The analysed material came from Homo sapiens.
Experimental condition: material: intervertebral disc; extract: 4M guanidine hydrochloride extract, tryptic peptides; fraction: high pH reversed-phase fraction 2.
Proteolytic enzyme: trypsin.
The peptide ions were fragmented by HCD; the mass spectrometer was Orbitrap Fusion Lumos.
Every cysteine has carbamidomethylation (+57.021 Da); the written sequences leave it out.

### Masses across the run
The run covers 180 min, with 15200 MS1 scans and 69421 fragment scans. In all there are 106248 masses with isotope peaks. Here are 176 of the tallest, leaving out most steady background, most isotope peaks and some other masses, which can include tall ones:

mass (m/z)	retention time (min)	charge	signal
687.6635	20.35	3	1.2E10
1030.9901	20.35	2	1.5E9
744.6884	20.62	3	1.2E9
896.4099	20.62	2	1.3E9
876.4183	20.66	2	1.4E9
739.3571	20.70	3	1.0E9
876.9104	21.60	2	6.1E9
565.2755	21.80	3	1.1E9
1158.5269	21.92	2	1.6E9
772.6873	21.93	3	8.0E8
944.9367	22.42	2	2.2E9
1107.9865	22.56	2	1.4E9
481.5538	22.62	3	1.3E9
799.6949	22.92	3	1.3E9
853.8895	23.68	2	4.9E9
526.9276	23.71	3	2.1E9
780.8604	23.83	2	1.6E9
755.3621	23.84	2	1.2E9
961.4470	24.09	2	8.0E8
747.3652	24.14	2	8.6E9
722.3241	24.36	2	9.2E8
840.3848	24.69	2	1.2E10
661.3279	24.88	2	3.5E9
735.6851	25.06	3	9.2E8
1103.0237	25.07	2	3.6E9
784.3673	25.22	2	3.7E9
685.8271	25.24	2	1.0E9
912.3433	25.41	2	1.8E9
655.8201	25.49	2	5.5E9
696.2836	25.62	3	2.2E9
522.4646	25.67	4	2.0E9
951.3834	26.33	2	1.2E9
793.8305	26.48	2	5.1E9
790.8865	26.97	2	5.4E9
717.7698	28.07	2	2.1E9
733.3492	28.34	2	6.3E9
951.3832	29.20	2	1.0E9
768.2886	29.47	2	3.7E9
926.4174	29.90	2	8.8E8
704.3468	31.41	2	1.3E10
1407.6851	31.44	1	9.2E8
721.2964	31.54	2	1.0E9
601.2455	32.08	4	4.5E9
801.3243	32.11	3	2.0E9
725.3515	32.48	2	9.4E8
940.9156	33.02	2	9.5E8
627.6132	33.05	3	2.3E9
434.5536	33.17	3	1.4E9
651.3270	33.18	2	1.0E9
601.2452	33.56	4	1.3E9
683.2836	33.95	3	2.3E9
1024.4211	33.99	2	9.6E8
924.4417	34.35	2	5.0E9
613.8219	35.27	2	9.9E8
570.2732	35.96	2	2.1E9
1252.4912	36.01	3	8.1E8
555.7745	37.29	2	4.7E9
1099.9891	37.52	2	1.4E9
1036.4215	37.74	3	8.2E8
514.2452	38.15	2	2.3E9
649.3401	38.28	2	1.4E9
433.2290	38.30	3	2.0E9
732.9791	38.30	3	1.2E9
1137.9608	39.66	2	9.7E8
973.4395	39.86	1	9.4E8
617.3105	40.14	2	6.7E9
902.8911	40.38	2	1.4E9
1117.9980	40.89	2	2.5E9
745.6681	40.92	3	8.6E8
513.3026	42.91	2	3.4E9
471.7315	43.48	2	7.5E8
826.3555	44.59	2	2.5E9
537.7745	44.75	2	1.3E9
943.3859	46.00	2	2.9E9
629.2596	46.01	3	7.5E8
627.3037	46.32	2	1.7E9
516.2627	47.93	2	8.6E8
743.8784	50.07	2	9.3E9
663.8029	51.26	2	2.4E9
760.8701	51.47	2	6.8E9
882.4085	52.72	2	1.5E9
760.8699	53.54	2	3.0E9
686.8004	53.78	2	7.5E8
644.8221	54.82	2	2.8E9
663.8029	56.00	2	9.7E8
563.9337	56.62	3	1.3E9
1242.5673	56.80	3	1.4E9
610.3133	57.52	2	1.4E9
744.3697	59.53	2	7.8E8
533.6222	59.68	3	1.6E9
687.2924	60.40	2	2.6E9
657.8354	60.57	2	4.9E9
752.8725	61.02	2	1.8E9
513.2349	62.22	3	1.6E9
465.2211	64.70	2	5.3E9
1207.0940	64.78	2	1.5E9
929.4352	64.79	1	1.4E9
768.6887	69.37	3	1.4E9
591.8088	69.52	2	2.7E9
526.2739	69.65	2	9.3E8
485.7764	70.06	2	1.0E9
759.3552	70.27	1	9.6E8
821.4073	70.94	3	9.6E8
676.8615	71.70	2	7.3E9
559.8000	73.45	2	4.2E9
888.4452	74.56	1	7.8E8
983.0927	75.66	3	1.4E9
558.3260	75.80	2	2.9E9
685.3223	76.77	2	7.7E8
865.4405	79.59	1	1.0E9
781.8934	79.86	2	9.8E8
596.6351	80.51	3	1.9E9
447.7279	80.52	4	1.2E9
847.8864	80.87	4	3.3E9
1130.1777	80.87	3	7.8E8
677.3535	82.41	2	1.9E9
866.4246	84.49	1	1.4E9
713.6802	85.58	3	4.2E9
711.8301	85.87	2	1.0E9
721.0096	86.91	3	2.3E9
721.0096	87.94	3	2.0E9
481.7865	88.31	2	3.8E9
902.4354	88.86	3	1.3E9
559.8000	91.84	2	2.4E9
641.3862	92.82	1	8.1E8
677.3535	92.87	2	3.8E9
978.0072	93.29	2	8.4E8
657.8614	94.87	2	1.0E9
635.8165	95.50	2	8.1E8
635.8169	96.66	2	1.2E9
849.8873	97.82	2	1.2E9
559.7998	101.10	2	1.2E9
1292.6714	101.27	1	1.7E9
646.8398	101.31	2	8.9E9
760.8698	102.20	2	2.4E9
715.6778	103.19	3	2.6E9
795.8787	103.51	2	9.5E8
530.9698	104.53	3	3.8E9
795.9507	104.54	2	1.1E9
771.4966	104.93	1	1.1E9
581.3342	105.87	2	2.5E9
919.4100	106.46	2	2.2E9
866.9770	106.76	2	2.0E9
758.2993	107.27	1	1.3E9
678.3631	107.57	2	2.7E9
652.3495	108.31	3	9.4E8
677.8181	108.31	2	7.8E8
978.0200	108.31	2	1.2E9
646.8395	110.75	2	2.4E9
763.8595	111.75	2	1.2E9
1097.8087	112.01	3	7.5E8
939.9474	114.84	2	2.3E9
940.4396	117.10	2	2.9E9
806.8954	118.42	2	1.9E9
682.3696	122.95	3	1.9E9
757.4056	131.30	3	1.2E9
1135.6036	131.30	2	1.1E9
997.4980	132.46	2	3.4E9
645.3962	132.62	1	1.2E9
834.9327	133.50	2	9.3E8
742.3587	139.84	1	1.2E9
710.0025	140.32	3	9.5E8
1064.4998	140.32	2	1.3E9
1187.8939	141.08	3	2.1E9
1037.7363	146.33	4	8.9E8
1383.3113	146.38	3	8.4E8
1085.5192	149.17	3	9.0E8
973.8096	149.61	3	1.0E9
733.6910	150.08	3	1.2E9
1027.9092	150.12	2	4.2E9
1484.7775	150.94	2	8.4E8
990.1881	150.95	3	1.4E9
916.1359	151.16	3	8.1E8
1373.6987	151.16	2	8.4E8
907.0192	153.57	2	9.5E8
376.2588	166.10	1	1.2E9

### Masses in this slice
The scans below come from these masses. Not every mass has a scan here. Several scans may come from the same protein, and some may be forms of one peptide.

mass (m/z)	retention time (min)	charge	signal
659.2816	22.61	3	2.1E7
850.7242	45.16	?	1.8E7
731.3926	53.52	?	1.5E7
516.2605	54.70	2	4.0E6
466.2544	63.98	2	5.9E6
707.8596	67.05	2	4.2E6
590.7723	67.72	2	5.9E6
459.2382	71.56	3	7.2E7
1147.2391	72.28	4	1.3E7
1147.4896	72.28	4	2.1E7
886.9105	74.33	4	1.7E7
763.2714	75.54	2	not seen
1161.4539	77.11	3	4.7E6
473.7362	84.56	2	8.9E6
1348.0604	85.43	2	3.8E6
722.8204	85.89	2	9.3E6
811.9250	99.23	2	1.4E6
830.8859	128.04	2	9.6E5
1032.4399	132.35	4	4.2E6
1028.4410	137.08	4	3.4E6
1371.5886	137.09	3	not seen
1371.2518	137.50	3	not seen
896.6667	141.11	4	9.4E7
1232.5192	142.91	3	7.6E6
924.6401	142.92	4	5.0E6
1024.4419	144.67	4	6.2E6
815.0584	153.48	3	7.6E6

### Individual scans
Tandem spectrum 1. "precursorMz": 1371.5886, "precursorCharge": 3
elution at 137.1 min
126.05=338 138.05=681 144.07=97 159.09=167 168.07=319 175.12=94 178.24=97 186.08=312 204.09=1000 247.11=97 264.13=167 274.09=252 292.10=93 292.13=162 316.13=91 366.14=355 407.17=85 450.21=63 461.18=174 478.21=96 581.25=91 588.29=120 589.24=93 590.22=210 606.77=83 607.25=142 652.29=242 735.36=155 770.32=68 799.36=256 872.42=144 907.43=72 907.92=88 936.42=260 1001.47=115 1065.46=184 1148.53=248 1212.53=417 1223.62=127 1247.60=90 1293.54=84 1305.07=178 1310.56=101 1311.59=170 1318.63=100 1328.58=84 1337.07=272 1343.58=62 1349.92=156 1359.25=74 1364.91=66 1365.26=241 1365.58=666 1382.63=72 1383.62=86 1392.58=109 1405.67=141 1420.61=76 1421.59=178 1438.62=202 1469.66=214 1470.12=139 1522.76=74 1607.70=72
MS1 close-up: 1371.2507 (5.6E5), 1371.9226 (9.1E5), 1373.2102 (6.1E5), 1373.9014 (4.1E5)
Leading candidate: QYWEYQFQHQPSQEECEGSSLSAVFEHFAMM(ox)QR picked at isotope +2, 90% / QYWEYQFQHQPSQEECEGSSLSAVFEHFAM(ox)MQR picked at isotope +2, 5%
Same sequence; the site is what is uncertain.
Protein: Vitronectin (VTN, P04004)
Fragments explained for the leading candidate: 175.12: y1, 450.21: y3, 581.25: y4, 652.29: y5, 799.36: y6, 936.42: y7, 1065.46: y8, 1212.53: y9, 606.77: y9^2, 1311.59: y10, 1382.63: y11, 1469.66: y12, 907.43: y16^2, 1337.07: y23^2, 292.13: b2, 478.21: b3, 607.25: b4, 770.32: b5, 1310.56: b9, 1438.62: b10, 588.29: y5-64, 735.36: y6-64, 872.42: y7-64, 1001.47: y8-64, 1148.53: y9-64, 1247.60: y10-64, 1318.63: y11-64, 1405.67: y12-64, 1305.07: y23-64^2, 1328.58: y23-17^2, 1392.58: y24-17^2, 461.18: b3-17, 589.24: b4-18, 590.22: b4-17, 1293.54: b9-17, 1420.61: b10-18, 1421.59: b10-17, 264.13: a2, 1364.91: precursor-18^3, 1365.26: precursor-17^3, 316.13: int. WE, 159.09: immonium W, 907.92: y16^2 13C

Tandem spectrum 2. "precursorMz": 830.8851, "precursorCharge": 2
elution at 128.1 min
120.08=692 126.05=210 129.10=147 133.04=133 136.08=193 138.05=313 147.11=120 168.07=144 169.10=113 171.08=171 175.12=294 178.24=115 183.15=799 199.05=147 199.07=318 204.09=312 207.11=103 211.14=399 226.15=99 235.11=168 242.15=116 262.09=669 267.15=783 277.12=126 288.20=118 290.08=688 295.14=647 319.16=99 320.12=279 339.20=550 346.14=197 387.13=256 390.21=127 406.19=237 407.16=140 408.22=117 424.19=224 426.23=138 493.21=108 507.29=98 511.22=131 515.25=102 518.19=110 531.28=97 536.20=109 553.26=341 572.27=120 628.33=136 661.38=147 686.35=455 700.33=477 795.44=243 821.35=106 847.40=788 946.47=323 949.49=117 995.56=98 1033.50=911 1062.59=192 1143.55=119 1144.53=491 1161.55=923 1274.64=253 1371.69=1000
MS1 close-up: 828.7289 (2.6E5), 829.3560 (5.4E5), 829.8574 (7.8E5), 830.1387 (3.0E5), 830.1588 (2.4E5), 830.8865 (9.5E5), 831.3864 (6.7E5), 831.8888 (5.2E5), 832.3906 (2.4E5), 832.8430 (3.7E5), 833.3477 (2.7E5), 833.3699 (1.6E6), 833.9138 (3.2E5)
Leading candidate: CEPIQSVFFFSGDK, 99%
Protein: Vitronectin (VTN, P04004)
Peaks accounted for: 147.11: y1, 319.16: y3, 406.19: y4, 553.26: y5, 700.33: y6, 847.40: y7, 946.47: y8, 1033.50: y9, 1161.55: y10, 1274.64: y11, 1371.69: y12, 686.35: y12^2, 290.08: b2, 387.13: b3, 129.10: y1-18, 1143.55: y10-18, 1144.53: y10-17, 572.27: y10-18^2, 133.04: a1, 262.09: a2, 183.15: int. PI-28, 207.11: int. FS-28, 211.14: int. PI, 235.11: int. FS, 242.15: int. IQ, 267.15: int. FF-28, 295.14: int. FF, 339.20: int. PIQ, 407.16: int. FSGD, 426.23: int. PIQS, 120.08: immonium F

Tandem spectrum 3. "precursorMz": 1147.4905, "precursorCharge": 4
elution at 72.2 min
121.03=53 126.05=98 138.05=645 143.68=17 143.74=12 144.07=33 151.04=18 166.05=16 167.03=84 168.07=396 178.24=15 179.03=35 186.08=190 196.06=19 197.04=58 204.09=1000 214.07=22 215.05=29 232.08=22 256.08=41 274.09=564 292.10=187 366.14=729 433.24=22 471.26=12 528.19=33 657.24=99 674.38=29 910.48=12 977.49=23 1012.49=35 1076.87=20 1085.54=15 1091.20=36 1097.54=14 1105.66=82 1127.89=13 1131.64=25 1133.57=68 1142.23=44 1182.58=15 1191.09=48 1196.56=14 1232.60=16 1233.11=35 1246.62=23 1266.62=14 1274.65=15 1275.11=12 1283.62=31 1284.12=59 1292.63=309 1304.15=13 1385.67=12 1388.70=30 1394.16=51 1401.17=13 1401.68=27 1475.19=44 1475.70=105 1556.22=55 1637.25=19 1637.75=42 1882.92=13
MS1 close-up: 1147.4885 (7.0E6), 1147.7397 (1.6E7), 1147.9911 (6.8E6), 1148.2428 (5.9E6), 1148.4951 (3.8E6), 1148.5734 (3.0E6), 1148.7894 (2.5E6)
Leading candidate: NN(HexNAc4Hex5NeuAc2)ATVHEQVGGPSLTSDLQAQSK picked at isotope +1, 90%
Protein: Vitronectin (VTN, P04004)
Peaks accounted for: 433.24: y4, 674.38: y6, 977.49: y9, 1388.70: y14, 138.05: oxonium HexNAc fragment, 144.07: oxonium HexNAc fragment, 168.07: oxonium HexNAc-2H2O, 186.08: oxonium HexNAc-H2O, 204.09: oxonium HexNAc, 274.09: oxonium NeuAc-H2O, 292.10: oxonium NeuAc, 366.14: oxonium HexHexNAc, 528.19: oxonium Hex2HexNAc, 657.24: oxonium HexHexNAcNeuAc, 1191.09: Y0^2, 1292.63: Y1^2, 1394.16: Y2^2, 1475.19: Y3^2, 1556.22: Y4^2, 1637.25: Y5^2, 1475.70: Y3^2 13C, 1637.75: Y5^2 13C

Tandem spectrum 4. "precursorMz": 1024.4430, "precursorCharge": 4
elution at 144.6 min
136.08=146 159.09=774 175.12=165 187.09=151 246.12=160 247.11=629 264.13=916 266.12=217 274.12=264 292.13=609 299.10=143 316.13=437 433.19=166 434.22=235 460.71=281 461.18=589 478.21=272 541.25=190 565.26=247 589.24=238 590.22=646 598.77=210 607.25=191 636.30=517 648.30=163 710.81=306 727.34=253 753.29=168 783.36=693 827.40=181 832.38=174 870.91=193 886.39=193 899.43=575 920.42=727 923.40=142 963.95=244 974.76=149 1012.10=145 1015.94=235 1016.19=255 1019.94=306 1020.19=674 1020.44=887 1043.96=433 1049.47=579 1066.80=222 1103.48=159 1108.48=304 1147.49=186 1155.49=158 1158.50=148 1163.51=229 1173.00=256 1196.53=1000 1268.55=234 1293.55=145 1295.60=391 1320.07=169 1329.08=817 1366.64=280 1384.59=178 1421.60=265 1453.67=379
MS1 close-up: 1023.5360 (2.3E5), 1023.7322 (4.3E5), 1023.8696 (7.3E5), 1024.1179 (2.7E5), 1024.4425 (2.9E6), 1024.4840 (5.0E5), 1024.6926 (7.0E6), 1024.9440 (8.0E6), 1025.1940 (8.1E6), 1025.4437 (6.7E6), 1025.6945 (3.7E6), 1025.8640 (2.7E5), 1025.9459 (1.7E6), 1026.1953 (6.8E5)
Leading candidate: QYWEYQFQHQPSQEECEGSSLSAVFEHFAMMQR, 99%
Protein: Vitronectin (VTN, P04004)
Peaks accounted for: 175.12: y1, 434.22: y3, 565.26: y4, 636.30: y5, 783.36: y6, 920.42: y7, 460.71: y7^2, 1049.47: y8, 1196.53: y9, 598.77: y9^2, 1295.60: y10, 648.30: y10^2, 1366.64: y11, 1453.67: y12, 727.34: y12^2, 827.40: y14^2, 870.91: y15^2, 899.43: y16^2, 963.95: y17^2, 1043.96: y18^2, 1108.48: y19^2, 1173.00: y20^2, 1329.08: y23^2, 886.39: y23^3, 974.76: y25^3, 1163.51: y29^3, 1268.55: y31^3, 292.13: b2, 478.21: b3, 607.25: b4, 1320.07: y23-18^2, 1384.59: y24-17^2, 274.12: b2-18, 461.18: b3-17, 589.24: b4-18, 590.22: b4-17, 753.29: b5-17, 1155.49: b8-18, 1421.60: b10-17, 710.81: b10-18^2, 264.13: a2, 1019.94: precursor-18^4, 1020.19: precursor-17^4, 266.12: int. QH, 316.13: int. WE, 541.25: int. QFQH, 136.08: immonium Y, 159.09: immonium W, 1020.44: precursor-17^4 13C

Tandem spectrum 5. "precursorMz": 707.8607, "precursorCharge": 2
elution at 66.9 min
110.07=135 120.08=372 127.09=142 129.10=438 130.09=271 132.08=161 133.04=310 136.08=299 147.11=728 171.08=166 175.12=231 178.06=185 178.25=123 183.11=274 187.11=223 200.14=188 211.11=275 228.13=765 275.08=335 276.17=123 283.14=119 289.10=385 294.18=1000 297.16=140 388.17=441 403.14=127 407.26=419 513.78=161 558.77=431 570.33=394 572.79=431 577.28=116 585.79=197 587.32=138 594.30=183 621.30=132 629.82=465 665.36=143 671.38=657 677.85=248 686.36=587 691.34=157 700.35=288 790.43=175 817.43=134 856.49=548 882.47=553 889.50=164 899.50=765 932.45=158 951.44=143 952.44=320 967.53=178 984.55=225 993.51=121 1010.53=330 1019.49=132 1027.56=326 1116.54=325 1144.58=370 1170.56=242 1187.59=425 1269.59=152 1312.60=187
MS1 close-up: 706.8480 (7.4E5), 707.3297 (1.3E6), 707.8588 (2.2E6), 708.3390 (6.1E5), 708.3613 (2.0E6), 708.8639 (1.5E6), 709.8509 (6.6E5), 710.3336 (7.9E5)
Leading candidate: INCQGK(carb)TYLFK, 90%
Protein: Vitronectin (VTN, P04004)
Peaks accounted for: 147.11: y1, 294.18: y2, 407.26: y3, 570.33: y4, 671.38: y5, 899.50: y7, 1027.56: y8, 1187.59: y9, 594.30: y9^2, 228.13: b2, 388.17: b3, 129.10: y1-18, 130.09: y1-17, 276.17: y2-18, 882.47: y7-17, 1010.53: y8-17, 1170.56: y9-17, 585.79: y9-17^2, 211.11: b2-17, 200.14: a2, 275.08: int. NC, 289.10: int. CQ, 403.14: int. NCQ, 120.08: immonium F, 133.04: immonium C(cam), 136.08: immonium Y

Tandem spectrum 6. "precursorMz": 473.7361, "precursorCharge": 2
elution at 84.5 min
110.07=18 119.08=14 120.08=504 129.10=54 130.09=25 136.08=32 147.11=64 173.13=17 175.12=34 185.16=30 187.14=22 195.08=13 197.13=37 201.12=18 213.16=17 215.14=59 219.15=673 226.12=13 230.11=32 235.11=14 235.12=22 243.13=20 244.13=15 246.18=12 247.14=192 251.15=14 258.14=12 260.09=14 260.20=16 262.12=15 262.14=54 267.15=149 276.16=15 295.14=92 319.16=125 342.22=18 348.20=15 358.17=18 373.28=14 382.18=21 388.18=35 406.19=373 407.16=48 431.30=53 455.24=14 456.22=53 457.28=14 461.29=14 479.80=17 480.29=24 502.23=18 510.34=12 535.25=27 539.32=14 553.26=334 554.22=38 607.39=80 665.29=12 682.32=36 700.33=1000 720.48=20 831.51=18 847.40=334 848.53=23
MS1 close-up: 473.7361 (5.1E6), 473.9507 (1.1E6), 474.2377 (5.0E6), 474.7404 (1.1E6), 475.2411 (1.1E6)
Relative to scan 2, the neutral mass is about 714.30 Da lighter. Recurring here: that scan's y1, y3, y4, y5, y6 and y7.
Leading candidate: VFFFSGDK, 99%
Protein: Vitronectin (VTN, P04004)
Peaks accounted for: 147.11: y1, 262.14: y2, 319.16: y3, 406.19: y4, 553.26: y5, 700.33: y6, 847.40: y7, 247.14: b2, 129.10: y1-18, 130.09: y1-17, 244.13: y2-18, 388.18: y4-18, 535.25: y5-18, 682.32: y6-18, 219.15: a2, 235.11: int. FS, 260.09: int. SGD, 267.15: int. FF-28, 295.14: int. FF, 382.18: int. FFS, 407.16: int. FSGD, 120.08: immonium F

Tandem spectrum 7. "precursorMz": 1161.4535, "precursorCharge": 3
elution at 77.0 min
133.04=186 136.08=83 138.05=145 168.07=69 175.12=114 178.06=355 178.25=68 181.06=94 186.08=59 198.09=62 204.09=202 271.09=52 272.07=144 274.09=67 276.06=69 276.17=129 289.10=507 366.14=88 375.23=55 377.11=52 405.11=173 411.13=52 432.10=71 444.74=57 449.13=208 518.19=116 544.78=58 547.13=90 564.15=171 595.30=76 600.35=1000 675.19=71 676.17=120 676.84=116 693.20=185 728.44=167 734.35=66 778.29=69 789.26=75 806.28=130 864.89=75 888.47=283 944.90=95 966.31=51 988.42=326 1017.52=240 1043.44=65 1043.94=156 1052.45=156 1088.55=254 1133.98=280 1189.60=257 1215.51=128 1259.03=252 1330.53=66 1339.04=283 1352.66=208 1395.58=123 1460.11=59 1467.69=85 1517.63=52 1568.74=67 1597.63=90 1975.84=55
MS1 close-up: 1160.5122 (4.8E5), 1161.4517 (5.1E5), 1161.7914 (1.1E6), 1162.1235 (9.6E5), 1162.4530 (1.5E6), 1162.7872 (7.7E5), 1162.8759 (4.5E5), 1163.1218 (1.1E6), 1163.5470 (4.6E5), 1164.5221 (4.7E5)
Leading candidate: CQCDELCSYYQSCCTDYTAECKPQVTR, 99%
Protein: Vitronectin (VTN, P04004)
Peaks accounted for: 175.12: y1, 276.17: y2, 375.23: y3, 600.35: y5, 728.44: y6, 888.47: y7, 444.74: y7^2, 1017.52: y8, 1088.55: y9, 544.78: y9^2, 1189.60: y10, 595.30: y10^2, 1352.66: y11, 676.84: y11^2, 1467.69: y12, 734.35: y12^2, 1568.74: y13, 864.89: y14^2, 944.90: y15^2, 1975.84: y16, 988.42: y16^2, 1052.45: y17^2, 1133.98: y18^2, 1215.51: y19^2, 1259.03: y20^2, 1339.04: y21^2, 1395.58: y22^2, 1460.11: y23^2, 1517.63: y24^2, 1597.63: y25^2, 289.10: b2, 449.13: b3, 564.15: b4, 693.20: b5, 806.28: b6, 966.31: b7, 1043.44: y17-18^2, 1043.94: y17-17^2, 1330.53: y21-17^2, 271.09: b2-18, 272.07: b2-17, 432.10: b3-17, 547.13: b4-17, 675.19: b5-18, 676.17: b5-17, 789.26: b6-17, 133.04: a1, 778.29: a6, 276.06: int. CD, 377.11: int. CTD, 405.11: int. CDE, 411.13: int. CSY, 518.19: int. CDEL, 136.08: immonium Y

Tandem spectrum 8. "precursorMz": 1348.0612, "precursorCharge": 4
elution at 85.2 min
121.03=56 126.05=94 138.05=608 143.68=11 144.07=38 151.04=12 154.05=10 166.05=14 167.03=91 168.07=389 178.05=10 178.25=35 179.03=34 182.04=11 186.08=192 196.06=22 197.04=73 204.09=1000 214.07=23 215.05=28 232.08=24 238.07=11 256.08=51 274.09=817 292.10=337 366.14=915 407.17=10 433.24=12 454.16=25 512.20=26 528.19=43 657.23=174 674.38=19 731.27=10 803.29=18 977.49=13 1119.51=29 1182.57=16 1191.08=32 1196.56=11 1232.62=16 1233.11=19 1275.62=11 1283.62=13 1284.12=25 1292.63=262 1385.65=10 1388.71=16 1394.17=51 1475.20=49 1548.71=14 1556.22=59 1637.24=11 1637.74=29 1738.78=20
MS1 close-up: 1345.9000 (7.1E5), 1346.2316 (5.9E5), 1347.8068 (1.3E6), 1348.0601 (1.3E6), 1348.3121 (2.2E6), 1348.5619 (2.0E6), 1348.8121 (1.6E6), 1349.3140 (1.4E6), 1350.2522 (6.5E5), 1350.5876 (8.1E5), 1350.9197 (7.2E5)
Leading candidate: unidentified

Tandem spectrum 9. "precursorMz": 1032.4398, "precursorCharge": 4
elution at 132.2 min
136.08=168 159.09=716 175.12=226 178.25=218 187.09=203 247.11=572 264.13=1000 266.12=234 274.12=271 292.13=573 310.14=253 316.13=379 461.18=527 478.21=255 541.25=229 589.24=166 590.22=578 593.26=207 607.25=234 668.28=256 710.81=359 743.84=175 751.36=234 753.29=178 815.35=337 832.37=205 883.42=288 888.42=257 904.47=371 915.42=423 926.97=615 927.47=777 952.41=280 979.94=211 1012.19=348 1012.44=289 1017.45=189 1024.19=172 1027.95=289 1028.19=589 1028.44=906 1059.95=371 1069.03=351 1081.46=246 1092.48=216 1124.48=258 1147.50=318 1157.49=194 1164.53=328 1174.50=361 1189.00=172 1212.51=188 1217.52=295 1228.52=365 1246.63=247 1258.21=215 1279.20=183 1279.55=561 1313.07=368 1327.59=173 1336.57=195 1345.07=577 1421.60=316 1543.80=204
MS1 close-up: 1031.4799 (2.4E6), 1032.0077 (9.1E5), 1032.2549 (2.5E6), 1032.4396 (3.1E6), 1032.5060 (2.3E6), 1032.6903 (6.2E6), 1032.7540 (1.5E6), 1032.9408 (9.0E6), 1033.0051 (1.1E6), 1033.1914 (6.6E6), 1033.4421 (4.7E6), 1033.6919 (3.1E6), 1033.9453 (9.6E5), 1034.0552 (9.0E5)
Against scan 4, the neutral mass is about 31.99 Da heavier. Shared peaks include that scan's b2, b3, b4 and y1. Shifted by that mass: scan 4's y5 to 668.28, y6 to 815.35, y7 to 952.41, y8 to 1081.46, y9 to 1228.52.
Leading candidate: QYWEYQFQHQPSQEECEGSSLSAVFEHFAM(ox)M(ox)QR, 99%
Protein: Vitronectin (VTN, P04004)
Peaks accounted for: 175.12: y1, 668.28: y5, 815.35: y6, 952.41: y7, 1081.46: y8, 1228.52: y9, 1327.59: y10, 915.42: y16^2, 979.94: y17^2, 1059.95: y18^2, 1124.48: y19^2, 1189.00: y20^2, 1345.07: y23^2, 1279.20: y31^3, 292.13: b2, 478.21: b3, 607.25: b4, 751.36: y6-64, 888.42: y7-64, 1017.45: y8-64, 1164.53: y9-64, 883.42: y16-64^2, 1027.95: y18-64^2, 1092.48: y19-64^2, 1313.07: y23-64^2, 1336.57: y23-17^2, 274.12: b2-18, 461.18: b3-17, 589.24: b4-18, 590.22: b4-17, 753.29: b5-17, 1421.60: b10-17, 710.81: b10-18^2, 264.13: a2, 1028.19: precursor-17^4, 266.12: int. QH, 316.13: int. WE, 541.25: int. QFQH, 136.08: immonium Y, 159.09: immonium W, 1028.44: precursor-17^4 13C, 1279.55: y31^3 13C

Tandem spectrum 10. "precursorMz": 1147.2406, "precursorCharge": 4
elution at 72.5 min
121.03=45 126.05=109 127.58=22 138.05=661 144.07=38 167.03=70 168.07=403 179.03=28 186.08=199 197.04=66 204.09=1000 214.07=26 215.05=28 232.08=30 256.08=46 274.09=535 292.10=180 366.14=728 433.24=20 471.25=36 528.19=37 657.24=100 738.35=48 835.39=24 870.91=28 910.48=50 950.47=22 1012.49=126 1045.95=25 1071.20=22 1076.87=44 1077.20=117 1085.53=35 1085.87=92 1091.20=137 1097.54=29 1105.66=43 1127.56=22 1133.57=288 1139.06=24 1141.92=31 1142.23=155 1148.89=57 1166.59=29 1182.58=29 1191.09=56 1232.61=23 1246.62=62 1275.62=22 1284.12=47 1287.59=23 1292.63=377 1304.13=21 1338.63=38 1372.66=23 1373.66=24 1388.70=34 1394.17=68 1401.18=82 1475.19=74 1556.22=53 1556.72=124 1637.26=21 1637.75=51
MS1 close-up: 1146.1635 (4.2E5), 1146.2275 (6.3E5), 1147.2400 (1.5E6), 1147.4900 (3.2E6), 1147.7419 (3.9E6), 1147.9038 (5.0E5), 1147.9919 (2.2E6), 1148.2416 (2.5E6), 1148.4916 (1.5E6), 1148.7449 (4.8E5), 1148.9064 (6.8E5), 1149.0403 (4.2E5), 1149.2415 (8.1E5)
Leading candidate: no peptide assigned

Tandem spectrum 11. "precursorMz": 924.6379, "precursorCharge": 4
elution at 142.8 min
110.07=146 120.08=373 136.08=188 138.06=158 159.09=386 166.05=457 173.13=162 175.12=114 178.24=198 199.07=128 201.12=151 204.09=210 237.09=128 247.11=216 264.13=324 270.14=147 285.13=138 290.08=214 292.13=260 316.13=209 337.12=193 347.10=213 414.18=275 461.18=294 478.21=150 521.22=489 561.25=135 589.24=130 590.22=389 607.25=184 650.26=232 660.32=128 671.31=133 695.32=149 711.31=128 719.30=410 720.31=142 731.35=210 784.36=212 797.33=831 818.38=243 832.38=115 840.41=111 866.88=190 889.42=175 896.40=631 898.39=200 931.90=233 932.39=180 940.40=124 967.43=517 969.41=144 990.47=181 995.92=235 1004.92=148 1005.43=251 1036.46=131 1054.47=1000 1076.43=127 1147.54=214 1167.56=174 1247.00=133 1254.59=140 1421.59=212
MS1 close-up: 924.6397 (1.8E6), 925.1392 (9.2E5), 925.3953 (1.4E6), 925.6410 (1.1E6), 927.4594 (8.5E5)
Compared with scan 9, the neutral mass is about 431.21 Da lighter. Recurring here: that scan's b2, b3 and b4. Moved by the same mass: scan 9's y8 to 650.26 (y5 here), y9 to 797.33 (y6 here), y10 to 896.40 (y7 here).
Leading candidate: QYWEYQFQHQPSQEECEGSSLSAVFEHFAM(ox), 99%
Protein: Vitronectin (VTN, P04004)
Peaks accounted for: 166.05: y1, 237.09: y2, 521.22: y4, 650.26: y5, 797.33: y6, 896.40: y7, 967.43: y8, 1054.47: y9, 1167.56: y10, 1254.59: y11, 671.31: y12^2, 292.13: b2, 478.21: b3, 607.25: b4, 940.40: b14^2, 1004.92: b15^2, 990.47: y9-64, 1036.46: y9-18, 461.18: b3-17, 589.24: b4-18, 590.22: b4-17, 1421.59: b10-17, 866.88: b13-18^2, 931.90: b14-17^2, 995.92: b15-18^2, 1076.43: b16-17^2, 264.13: a2, 173.13: int. SL-28, 201.12: int. SL, 285.13: int. HF, 290.08: int. EC, 316.13: int. WE, 347.10: int. CEG, 414.18: int. FEH, 561.25: int. FEHF, 110.07: immonium H, 120.08: immonium F, 136.08: immonium Y, 159.09: immonium W, 1005.43: b15^2 13C

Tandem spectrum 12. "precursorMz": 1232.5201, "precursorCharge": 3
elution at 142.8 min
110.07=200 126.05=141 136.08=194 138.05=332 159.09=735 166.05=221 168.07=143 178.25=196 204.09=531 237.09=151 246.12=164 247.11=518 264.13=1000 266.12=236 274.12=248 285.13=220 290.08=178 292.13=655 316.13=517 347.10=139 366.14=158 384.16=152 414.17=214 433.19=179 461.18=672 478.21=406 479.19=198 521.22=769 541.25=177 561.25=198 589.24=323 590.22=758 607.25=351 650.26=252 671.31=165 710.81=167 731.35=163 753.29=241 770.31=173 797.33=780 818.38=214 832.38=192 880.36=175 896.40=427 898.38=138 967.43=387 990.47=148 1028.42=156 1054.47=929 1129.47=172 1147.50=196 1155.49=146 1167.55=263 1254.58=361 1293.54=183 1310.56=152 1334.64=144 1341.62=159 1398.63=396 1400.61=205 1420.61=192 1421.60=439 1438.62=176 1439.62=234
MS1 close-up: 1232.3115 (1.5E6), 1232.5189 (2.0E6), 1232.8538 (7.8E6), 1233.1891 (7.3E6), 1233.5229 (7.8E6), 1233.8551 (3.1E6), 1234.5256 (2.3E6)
The same neutral mass as scan 11, at another charge and at about the same time. Recurring here: scan 11's y5, y6, y7, y8, y9, y10, y11 and y12^2.
Leading candidate: QYWEYQFQHQPSQEECEGSSLSAVFEHFAM(ox), 99%
Protein: Vitronectin (VTN, P04004)
Peaks accounted for: 166.05: y1, 237.09: y2, 384.16: y3, 521.22: y4, 650.26: y5, 797.33: y6, 896.40: y7, 967.43: y8, 1054.47: y9, 1167.55: y10, 1254.58: y11, 1341.62: y12, 671.31: y12^2, 1398.63: y13, 1129.47: y20^2, 292.13: b2, 478.21: b3, 607.25: b4, 770.31: b5, 898.38: b6, 1310.56: b9, 1438.62: b10, 990.47: y9-64, 1334.64: y13-64, 274.12: b2-18, 461.18: b3-17, 589.24: b4-18, 590.22: b4-17, 753.29: b5-17, 880.36: b6-18, 1028.42: b7-17, 1155.49: b8-18, 1293.54: b9-17, 1420.61: b10-18, 1421.60: b10-17, 710.81: b10-18^2, 264.13: a2, 266.12: int. QH, 285.13: int. HF, 290.08: int. EC, 316.13: int. WE, 347.10: int. CEG, 414.17: int. FEH, 479.19: int. YWE, 541.25: int. QFQH, 561.25: int. FEHF, 110.07: immonium H, 136.08: immonium Y, 159.09: immonium W, 1439.62: b10 13C

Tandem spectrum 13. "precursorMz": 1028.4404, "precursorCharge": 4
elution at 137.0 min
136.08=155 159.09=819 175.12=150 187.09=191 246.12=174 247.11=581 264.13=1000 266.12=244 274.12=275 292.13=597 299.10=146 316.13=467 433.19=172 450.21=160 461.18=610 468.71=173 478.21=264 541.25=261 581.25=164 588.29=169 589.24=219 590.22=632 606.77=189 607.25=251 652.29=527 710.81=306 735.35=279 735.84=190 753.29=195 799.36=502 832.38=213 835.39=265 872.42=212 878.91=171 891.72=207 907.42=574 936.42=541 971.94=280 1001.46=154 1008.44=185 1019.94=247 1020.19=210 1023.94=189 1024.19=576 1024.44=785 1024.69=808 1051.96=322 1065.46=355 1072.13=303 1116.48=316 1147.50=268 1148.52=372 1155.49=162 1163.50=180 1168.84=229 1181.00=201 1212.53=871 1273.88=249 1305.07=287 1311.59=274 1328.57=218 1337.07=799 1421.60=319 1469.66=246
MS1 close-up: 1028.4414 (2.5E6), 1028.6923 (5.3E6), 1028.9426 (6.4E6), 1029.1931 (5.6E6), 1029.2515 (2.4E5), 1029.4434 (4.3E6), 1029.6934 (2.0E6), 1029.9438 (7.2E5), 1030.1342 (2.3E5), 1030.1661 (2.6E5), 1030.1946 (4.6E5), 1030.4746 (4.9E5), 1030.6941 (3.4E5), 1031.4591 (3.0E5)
Compared with scan 9, the neutral mass is about 16.00 Da lighter. Recurring here: scan 9's b2, b3, b4 and y1. Moved by the same mass: scan 9's y5 to 652.29, y6 to 799.36, y7 to 936.42, y8 to 1065.46, y9 to 1212.53.
Leading candidate: QYWEYQFQHQPSQEECEGSSLSAVFEHFAMM(ox)QR, 95%
Protein: Vitronectin (VTN, P04004)
Peaks accounted for: 175.12: y1, 450.21: y3, 581.25: y4, 652.29: y5, 799.36: y6, 936.42: y7, 468.71: y7^2, 1065.46: y8, 1212.53: y9, 606.77: y9^2, 1311.59: y10, 1469.66: y12, 835.39: y14^2, 878.91: y15^2, 907.42: y16^2, 971.94: y17^2, 1051.96: y18^2, 1116.48: y19^2, 1181.00: y20^2, 1337.07: y23^2, 891.72: y23^3, 1168.84: y29^3, 1273.88: y31^3, 292.13: b2, 478.21: b3, 607.25: b4, 433.19: y3-17, 588.29: y5-64, 872.42: y7-64, 1001.46: y8-64, 1305.07: y23-64^2, 1328.57: y23-17^2, 274.12: b2-18, 461.18: b3-17, 589.24: b4-18, 590.22: b4-17, 753.29: b5-17, 1155.49: b8-18, 1421.60: b10-17, 710.81: b10-18^2, 264.13: a2, 1023.94: precursor-18^4, 1024.19: precursor-17^4, 266.12: int. QH, 316.13: int. WE, 541.25: int. QFQH, 136.08: immonium Y, 159.09: immonium W, 1024.44: precursor-17^4 13C, 1024.69: precursor-17^4 13C2

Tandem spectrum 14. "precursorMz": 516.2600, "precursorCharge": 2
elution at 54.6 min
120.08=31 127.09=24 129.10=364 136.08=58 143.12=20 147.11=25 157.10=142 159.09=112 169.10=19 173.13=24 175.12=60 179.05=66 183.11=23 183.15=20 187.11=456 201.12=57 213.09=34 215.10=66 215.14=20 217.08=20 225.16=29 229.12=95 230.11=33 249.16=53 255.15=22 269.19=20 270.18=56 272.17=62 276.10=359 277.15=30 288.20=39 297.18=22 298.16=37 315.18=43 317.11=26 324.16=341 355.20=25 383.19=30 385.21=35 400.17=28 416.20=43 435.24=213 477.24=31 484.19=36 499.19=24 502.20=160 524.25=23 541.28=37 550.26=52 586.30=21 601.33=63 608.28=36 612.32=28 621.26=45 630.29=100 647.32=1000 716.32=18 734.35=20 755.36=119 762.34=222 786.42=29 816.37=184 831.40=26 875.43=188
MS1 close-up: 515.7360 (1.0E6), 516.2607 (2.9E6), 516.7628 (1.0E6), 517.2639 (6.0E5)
Leading candidate: GVLDPDYPR, 99%
Protein: Vitronectin (VTN, P04004)
Peaks accounted for: 175.12: y1, 272.17: y2, 435.24: y3, 550.26: y4, 647.32: y5, 324.16: y5^2, 762.34: y6, 875.43: y7, 157.10: b2, 270.18: b3, 385.21: b4, 255.15: y2-17, 630.29: y5-17, 129.10: a2, 201.12: int. LD-28, 213.09: int. DP, 229.12: int. LD, 136.08: immonium Y

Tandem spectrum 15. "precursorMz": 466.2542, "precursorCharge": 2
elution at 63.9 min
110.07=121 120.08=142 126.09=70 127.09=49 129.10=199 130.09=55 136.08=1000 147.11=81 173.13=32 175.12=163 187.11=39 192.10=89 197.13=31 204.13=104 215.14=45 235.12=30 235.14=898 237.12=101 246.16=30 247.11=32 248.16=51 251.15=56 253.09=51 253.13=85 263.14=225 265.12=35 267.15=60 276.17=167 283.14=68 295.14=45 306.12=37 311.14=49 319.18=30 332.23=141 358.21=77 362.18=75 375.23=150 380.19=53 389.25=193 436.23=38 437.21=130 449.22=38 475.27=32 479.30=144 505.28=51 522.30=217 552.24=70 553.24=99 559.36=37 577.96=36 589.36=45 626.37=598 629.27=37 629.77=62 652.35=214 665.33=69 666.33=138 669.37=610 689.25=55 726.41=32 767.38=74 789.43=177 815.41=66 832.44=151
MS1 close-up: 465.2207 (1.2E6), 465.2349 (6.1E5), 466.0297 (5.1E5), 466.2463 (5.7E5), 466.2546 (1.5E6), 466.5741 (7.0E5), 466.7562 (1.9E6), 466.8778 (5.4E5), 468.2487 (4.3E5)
Leading candidate: VYFFK(carb)GK, 90%
Protein: Vitronectin (VTN, P04004) (or a close relative)
Peaks accounted for: 147.11: y1, 204.13: y2, 375.23: y3, 522.30: y4, 669.37: y5, 832.44: y6, 263.14: b2, 129.10: y1-18, 130.09: y1-17, 187.11: y2-17, 358.21: y3-17, 505.28: y4-17, 652.35: y5-17, 815.41: y6-17, 235.14: a2, 267.15: int. FF-28, 283.14: int. YF-28, 295.14: int. FF, 311.14: int. YF, 319.18: int. FK(carb), 120.08: immonium F, 136.08: immonium Y

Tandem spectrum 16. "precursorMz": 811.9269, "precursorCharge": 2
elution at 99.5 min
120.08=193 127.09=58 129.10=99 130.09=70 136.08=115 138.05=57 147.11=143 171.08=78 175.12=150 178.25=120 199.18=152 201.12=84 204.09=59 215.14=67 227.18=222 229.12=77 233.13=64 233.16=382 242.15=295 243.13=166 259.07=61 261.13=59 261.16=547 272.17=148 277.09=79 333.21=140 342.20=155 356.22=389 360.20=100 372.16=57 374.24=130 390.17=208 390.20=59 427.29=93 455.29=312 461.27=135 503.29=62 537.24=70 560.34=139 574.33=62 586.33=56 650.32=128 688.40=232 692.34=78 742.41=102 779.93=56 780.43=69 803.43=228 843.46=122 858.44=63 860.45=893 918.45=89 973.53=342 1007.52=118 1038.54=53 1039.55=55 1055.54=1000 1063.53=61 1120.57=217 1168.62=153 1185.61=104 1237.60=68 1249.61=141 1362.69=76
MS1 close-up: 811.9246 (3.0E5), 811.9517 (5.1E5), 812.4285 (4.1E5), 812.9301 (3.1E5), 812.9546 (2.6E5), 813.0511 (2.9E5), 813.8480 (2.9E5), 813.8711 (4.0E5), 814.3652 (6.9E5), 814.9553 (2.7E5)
Leading candidate: LFLEM(ox)IGN(deam)QVQSVK, 95%
Protein: Tumor necrosis factor receptor superfamily member 11B (TNFRSF11B, O00300)
Peaks accounted for: 147.11: y1, 333.21: y3, 461.27: y4, 560.34: y5, 688.40: y6, 803.43: y7, 860.45: y8, 973.53: y9, 1120.57: y10, 1249.61: y11, 1362.69: y12, 261.16: b2, 374.24: b3, 503.29: b4, 650.32: b5, 129.10: y1-18, 130.09: y1-17, 1185.61: y11-64, 586.33: b5-64, 233.16: a2, 779.93: precursor-64^2, 215.14: int. LE-28, 233.13: int. M(ox)I-28, 243.13: int. LE, 259.07: int. EM(ox)-18, 261.13: int. M(ox)I, 277.09: int. EM(ox), 372.16: int. LEM(ox)-18, 390.17: int. LEM(ox), 390.20: int. FLE, 537.24: int. FLEM(ox), 120.08: immonium F, 780.43: precursor-64^2 13C

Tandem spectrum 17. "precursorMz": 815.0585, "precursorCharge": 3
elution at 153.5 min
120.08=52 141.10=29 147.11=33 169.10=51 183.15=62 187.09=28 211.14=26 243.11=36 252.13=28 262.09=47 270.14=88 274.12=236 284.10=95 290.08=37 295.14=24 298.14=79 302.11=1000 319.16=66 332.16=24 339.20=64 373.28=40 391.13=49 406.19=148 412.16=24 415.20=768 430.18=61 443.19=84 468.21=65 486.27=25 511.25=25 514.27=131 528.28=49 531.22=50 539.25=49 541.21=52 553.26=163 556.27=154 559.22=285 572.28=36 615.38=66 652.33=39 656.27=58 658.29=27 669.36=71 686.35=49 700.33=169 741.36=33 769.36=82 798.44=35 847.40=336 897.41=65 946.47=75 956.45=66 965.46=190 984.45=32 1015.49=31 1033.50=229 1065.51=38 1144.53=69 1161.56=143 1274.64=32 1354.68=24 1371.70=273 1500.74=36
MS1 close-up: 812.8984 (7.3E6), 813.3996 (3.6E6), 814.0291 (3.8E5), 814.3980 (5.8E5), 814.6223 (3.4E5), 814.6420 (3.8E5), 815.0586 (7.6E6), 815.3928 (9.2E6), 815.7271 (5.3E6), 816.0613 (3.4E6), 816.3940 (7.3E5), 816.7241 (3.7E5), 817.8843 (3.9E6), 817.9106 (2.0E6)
Compared with scan 2, the neutral mass is about 782.40 Da heavier. Recurring here: scan 2's y6, y7, y8, y9, y10, y11, y12 and y12^2.
Leading candidate: DWLVPATCEPIQSVFFFSGDK, 99%
Protein: Vitronectin (VTN, P04004)
Peaks accounted for: 147.11: y1, 319.16: y3, 406.19: y4, 553.26: y5, 700.33: y6, 847.40: y7, 946.47: y8, 1033.50: y9, 1161.56: y10, 1274.64: y11, 1371.70: y12, 686.35: y12^2, 1500.74: y13, 965.46: y17^2, 302.11: b2, 415.20: b3, 514.27: b4, 1015.49: y9-18, 1144.53: y10-17, 572.28: y10-18^2, 1354.68: y12-17, 956.45: y17-18^2, 284.10: b2-18, 274.12: a2, 486.27: a4, 141.10: int. PA-28, 169.10: int. PA, 183.15: int. PI-28, 211.14: int. PI, 252.13: int. PAT-18, 262.09: int. TC, 270.14: int. PAT, 290.08: int. CE, 295.14: int. FF, 339.20: int. PIQ, 391.13: int. TCE, 430.18: int. PATC, 559.22: int. PATCE, 656.27: int. PATCEP, 120.08: immonium F

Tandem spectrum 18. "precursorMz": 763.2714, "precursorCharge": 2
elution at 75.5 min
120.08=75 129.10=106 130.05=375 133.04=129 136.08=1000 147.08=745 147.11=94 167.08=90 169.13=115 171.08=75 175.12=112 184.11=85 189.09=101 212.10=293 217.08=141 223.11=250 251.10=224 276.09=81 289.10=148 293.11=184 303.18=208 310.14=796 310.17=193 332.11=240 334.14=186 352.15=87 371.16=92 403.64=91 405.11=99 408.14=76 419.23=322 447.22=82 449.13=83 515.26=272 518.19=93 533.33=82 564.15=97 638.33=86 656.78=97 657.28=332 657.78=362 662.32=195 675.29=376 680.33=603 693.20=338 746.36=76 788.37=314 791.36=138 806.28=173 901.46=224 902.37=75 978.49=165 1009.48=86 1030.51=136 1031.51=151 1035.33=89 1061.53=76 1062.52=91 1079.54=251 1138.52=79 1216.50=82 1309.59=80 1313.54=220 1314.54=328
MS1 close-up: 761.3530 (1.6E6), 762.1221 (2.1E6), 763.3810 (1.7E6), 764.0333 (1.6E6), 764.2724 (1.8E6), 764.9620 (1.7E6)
Against scan 7, the neutral mass is about 1956.81 Da lighter. Shared peaks include that scan's b2, b3, b4, b5 and b6.
Leading candidate: CQCDELCSYYQ, 99%
Protein: Vitronectin (VTN, P04004)
Peaks accounted for: 147.08: y1, 310.14: y2, 289.10: b2, 449.13: b3, 564.15: b4, 693.20: b5, 806.28: b6, 130.05: y1-17, 293.11: y2-17, 1035.33: b8-18, 133.04: a1, 405.11: int. CDE, 518.19: int. CDEL, 136.08: immonium Y

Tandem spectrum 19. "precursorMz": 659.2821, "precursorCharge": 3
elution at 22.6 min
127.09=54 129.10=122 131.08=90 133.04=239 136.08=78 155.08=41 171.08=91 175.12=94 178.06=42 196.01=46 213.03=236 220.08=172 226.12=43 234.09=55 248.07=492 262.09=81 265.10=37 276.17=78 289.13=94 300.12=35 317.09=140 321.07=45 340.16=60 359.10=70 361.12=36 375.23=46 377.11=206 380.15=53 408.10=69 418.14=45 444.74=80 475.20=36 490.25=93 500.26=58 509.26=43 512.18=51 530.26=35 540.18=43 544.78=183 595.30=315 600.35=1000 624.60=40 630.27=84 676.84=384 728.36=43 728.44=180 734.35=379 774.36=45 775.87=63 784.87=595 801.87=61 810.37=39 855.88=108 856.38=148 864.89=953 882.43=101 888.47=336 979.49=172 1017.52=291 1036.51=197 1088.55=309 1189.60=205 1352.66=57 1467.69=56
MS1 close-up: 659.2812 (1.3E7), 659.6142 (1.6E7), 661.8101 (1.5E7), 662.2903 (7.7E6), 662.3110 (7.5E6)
Against scan 7, the neutral mass is about 1506.51 Da lighter. The peaks in common include that scan's y9^2, y10, y10^2, y11, y11^2, y12, y12^2 and y14^2.
Leading candidate: SCCTDYTAECKPQVTR, 99%
Protein: Vitronectin (VTN, P04004)
Peaks accounted for: 175.12: y1, 276.17: y2, 375.23: y3, 600.35: y5, 728.44: y6, 888.47: y7, 444.74: y7^2, 1017.52: y8, 509.26: y8^2, 1088.55: y9, 544.78: y9^2, 1189.60: y10, 595.30: y10^2, 1352.66: y11, 676.84: y11^2, 1467.69: y12, 734.35: y12^2, 784.87: y13^2, 864.89: y14^2, 630.27: y15^3, 248.07: b2, 408.10: b3, 500.26: y8-18^2, 775.87: y13-18^2, 855.88: y14-18^2, 856.38: y14-17^2, 220.08: a2, 226.12: int. PQ, 234.09: int. CT-28, 262.09: int. CT, 289.13: int. CK, 321.07: int. CC, 359.10: int. CTD-18, 361.12: int. AEC, 377.11: int. CTD, 380.15: int. TDY, 540.18: int. CTDY, 133.04: immonium C(cam), 136.08: immonium Y

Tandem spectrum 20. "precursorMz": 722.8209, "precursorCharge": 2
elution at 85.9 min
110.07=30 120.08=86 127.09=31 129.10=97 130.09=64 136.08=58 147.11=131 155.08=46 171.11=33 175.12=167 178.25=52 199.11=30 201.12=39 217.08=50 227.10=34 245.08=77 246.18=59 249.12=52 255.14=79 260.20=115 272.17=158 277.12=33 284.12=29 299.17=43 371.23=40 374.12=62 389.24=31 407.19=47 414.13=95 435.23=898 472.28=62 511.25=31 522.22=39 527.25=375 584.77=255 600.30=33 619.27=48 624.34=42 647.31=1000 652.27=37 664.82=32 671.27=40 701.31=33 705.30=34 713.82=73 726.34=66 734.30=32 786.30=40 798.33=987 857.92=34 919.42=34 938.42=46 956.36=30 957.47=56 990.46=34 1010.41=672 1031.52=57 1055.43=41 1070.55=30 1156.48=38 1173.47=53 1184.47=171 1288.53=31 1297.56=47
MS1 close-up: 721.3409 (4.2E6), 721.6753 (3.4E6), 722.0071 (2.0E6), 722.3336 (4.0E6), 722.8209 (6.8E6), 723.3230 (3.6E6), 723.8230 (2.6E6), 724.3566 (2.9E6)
Compared with scan 14, the neutral mass is about 413.12 Da heavier. Shared peaks include scan 14's y1, y2, y3 and y5. Shifted by that mass: scan 14's b4 to 798.33 (b7 here).
Leading candidate: FEDGVLDPDYPR, carrying a sodium ion in place of a proton (+21.982 Da) at an undetermined site, 90%
Protein: Vitronectin (VTN, P04004)
Peaks accounted for: 175.12: y1, 272.17: y2, 435.23: y3, 647.31: y5, 1031.52: y9, 584.77: y10^2, 1297.56: y11, 277.12: b2, 414.13: b3, 798.33: b7, 1010.41: b9, 1173.47: b10, 255.14: y2-17, 957.47: y8-17, 249.12: a2, 713.82: precursor-18^2, 407.19: int. D(na)GVL, 120.08: immonium F, 136.08: immonium Y

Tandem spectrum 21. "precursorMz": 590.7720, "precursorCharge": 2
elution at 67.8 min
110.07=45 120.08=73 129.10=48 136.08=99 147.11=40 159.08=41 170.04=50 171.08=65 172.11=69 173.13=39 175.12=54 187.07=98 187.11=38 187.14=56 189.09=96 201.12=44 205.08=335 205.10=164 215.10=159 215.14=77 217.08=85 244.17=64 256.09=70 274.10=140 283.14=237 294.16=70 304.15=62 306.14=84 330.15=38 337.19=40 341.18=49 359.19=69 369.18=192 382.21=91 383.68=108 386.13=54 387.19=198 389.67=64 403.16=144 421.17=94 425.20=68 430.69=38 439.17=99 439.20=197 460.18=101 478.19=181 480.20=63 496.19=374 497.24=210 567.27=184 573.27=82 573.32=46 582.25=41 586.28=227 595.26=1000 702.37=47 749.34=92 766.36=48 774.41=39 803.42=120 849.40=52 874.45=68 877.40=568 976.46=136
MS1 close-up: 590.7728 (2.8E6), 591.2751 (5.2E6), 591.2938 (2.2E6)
Leading candidate: DWHGVPGQVDA, 99%
Protein: Vitronectin (VTN, P04004)
Peaks accounted for: 205.08: y2, 304.15: y3, 586.28: y6, 439.17: b3, 496.19: b4, 595.26: b5, 749.34: b7, 877.40: b8, 439.20: b8^2, 976.46: b9, 187.07: y2-18, 430.69: b8-17^2, 567.27: a5, 849.40: a8, 187.11: int. VD-28, 215.10: int. VD, 283.14: int. PGQ, 294.16: int. HGV, 382.21: int. VPGQ, 497.24: int. PGQVD, 110.07: immonium H

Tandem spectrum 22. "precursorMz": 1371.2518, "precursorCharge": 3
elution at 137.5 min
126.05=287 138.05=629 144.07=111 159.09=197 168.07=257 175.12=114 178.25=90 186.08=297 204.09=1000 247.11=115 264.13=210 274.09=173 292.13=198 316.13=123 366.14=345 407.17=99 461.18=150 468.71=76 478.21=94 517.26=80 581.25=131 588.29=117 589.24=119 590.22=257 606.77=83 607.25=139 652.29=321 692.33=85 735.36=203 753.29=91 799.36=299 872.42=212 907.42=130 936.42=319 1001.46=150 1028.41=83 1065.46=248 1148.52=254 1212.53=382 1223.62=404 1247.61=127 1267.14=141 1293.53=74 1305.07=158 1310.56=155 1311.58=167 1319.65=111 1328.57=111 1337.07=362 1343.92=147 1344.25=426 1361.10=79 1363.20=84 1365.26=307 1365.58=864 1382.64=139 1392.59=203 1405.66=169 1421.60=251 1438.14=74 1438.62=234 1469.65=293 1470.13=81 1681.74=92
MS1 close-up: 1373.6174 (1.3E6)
Leading candidate: QYWEYQFQHQPSQEECEGSSLSAVFEHFAMM(ox)QR picked at isotope +1, 90%
Protein: Vitronectin (VTN, P04004)
Peaks accounted for: 175.12: y1, 581.25: y4, 652.29: y5, 799.36: y6, 936.42: y7, 468.71: y7^2, 1065.46: y8, 1212.53: y9, 606.77: y9^2, 1311.58: y10, 1382.64: y11, 907.42: y16^2, 1337.07: y23^2, 292.13: b2, 478.21: b3, 607.25: b4, 1310.56: b9, 1438.62: b10, 517.26: y4-64, 588.29: y5-64, 735.36: y6-64, 872.42: y7-64, 1001.46: y8-64, 1148.52: y9-64, 1247.61: y10-64, 1405.66: y12-64, 1305.07: y23-64^2, 1328.57: y23-17^2, 1392.59: y24-17^2, 461.18: b3-17, 589.24: b4-18, 590.22: b4-17, 753.29: b5-17, 1028.41: b7-17, 1293.53: b9-17, 1421.60: b10-17, 264.13: a2, 316.13: int. WE, 159.09: immonium W

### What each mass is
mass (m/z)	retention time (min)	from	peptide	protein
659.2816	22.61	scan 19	SCCTDYTAECKPQVTR	VTN
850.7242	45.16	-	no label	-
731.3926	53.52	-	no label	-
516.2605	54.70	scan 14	GVLDPDYPR	VTN
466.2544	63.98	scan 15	VYFFK(carb)GK	VTN (or a close relative)
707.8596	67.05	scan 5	INCQGK(carb)TYLFK	VTN
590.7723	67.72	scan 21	DWHGVPGQVDA	VTN
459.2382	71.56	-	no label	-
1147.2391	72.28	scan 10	no label	-
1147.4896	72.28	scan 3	NN(HexNAc4Hex5NeuAc2)ATVHEQVGGPSLTSDLQAQSK picked at isotope +1	VTN
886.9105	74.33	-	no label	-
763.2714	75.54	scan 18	CQCDELCSYYQ	VTN
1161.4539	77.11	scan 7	CQCDELCSYYQSCCTDYTAECKPQVTR	VTN
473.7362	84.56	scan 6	VFFFSGDK	VTN
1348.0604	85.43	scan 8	no label	-
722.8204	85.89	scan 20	FEDGVLDPDYPR plus a sodium ion in place of a proton (+21.982 Da), site not determined	VTN
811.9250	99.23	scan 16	LFLEM(ox)IGN(deam)QVQSVK	TNFRSF11B
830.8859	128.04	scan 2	CEPIQSVFFFSGDK	VTN
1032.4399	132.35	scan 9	QYWEYQFQHQPSQEECEGSSLSAVFEHFAM(ox)M(ox)QR	VTN
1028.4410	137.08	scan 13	QYWEYQFQHQPSQEECEGSSLSAVFEHFAMM(ox)QR	VTN
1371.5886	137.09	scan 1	QYWEYQFQHQPSQEECEGSSLSAVFEHFAMM(ox)QR picked at isotope +2 (site uncertain)	VTN
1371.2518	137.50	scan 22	QYWEYQFQHQPSQEECEGSSLSAVFEHFAMM(ox)QR picked at isotope +1	VTN
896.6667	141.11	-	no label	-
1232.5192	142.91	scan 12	QYWEYQFQHQPSQEECEGSSLSAVFEHFAM(ox)	VTN
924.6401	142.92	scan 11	QYWEYQFQHQPSQEECEGSSLSAVFEHFAM(ox)	VTN
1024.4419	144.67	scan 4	QYWEYQFQHQPSQEECEGSSLSAVFEHFAMMQR	VTN
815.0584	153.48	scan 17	DWLVPATCEPIQSVFFFSGDK	VTN

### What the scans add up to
- Scans 1, 2, 3, 4, 5, 6, 7, 9, 11, 12, 13, 14, 15, 17, 18, 19, 20, 21 and 22: 14 peptides of Vitronectin (VTN, P04004). These scans cover residues 38-64, 85-107, 213-223, 230-241, 271-310, 338-348 and 423-443 of its 478 residues. 1 of the peptides could also come from a close relative.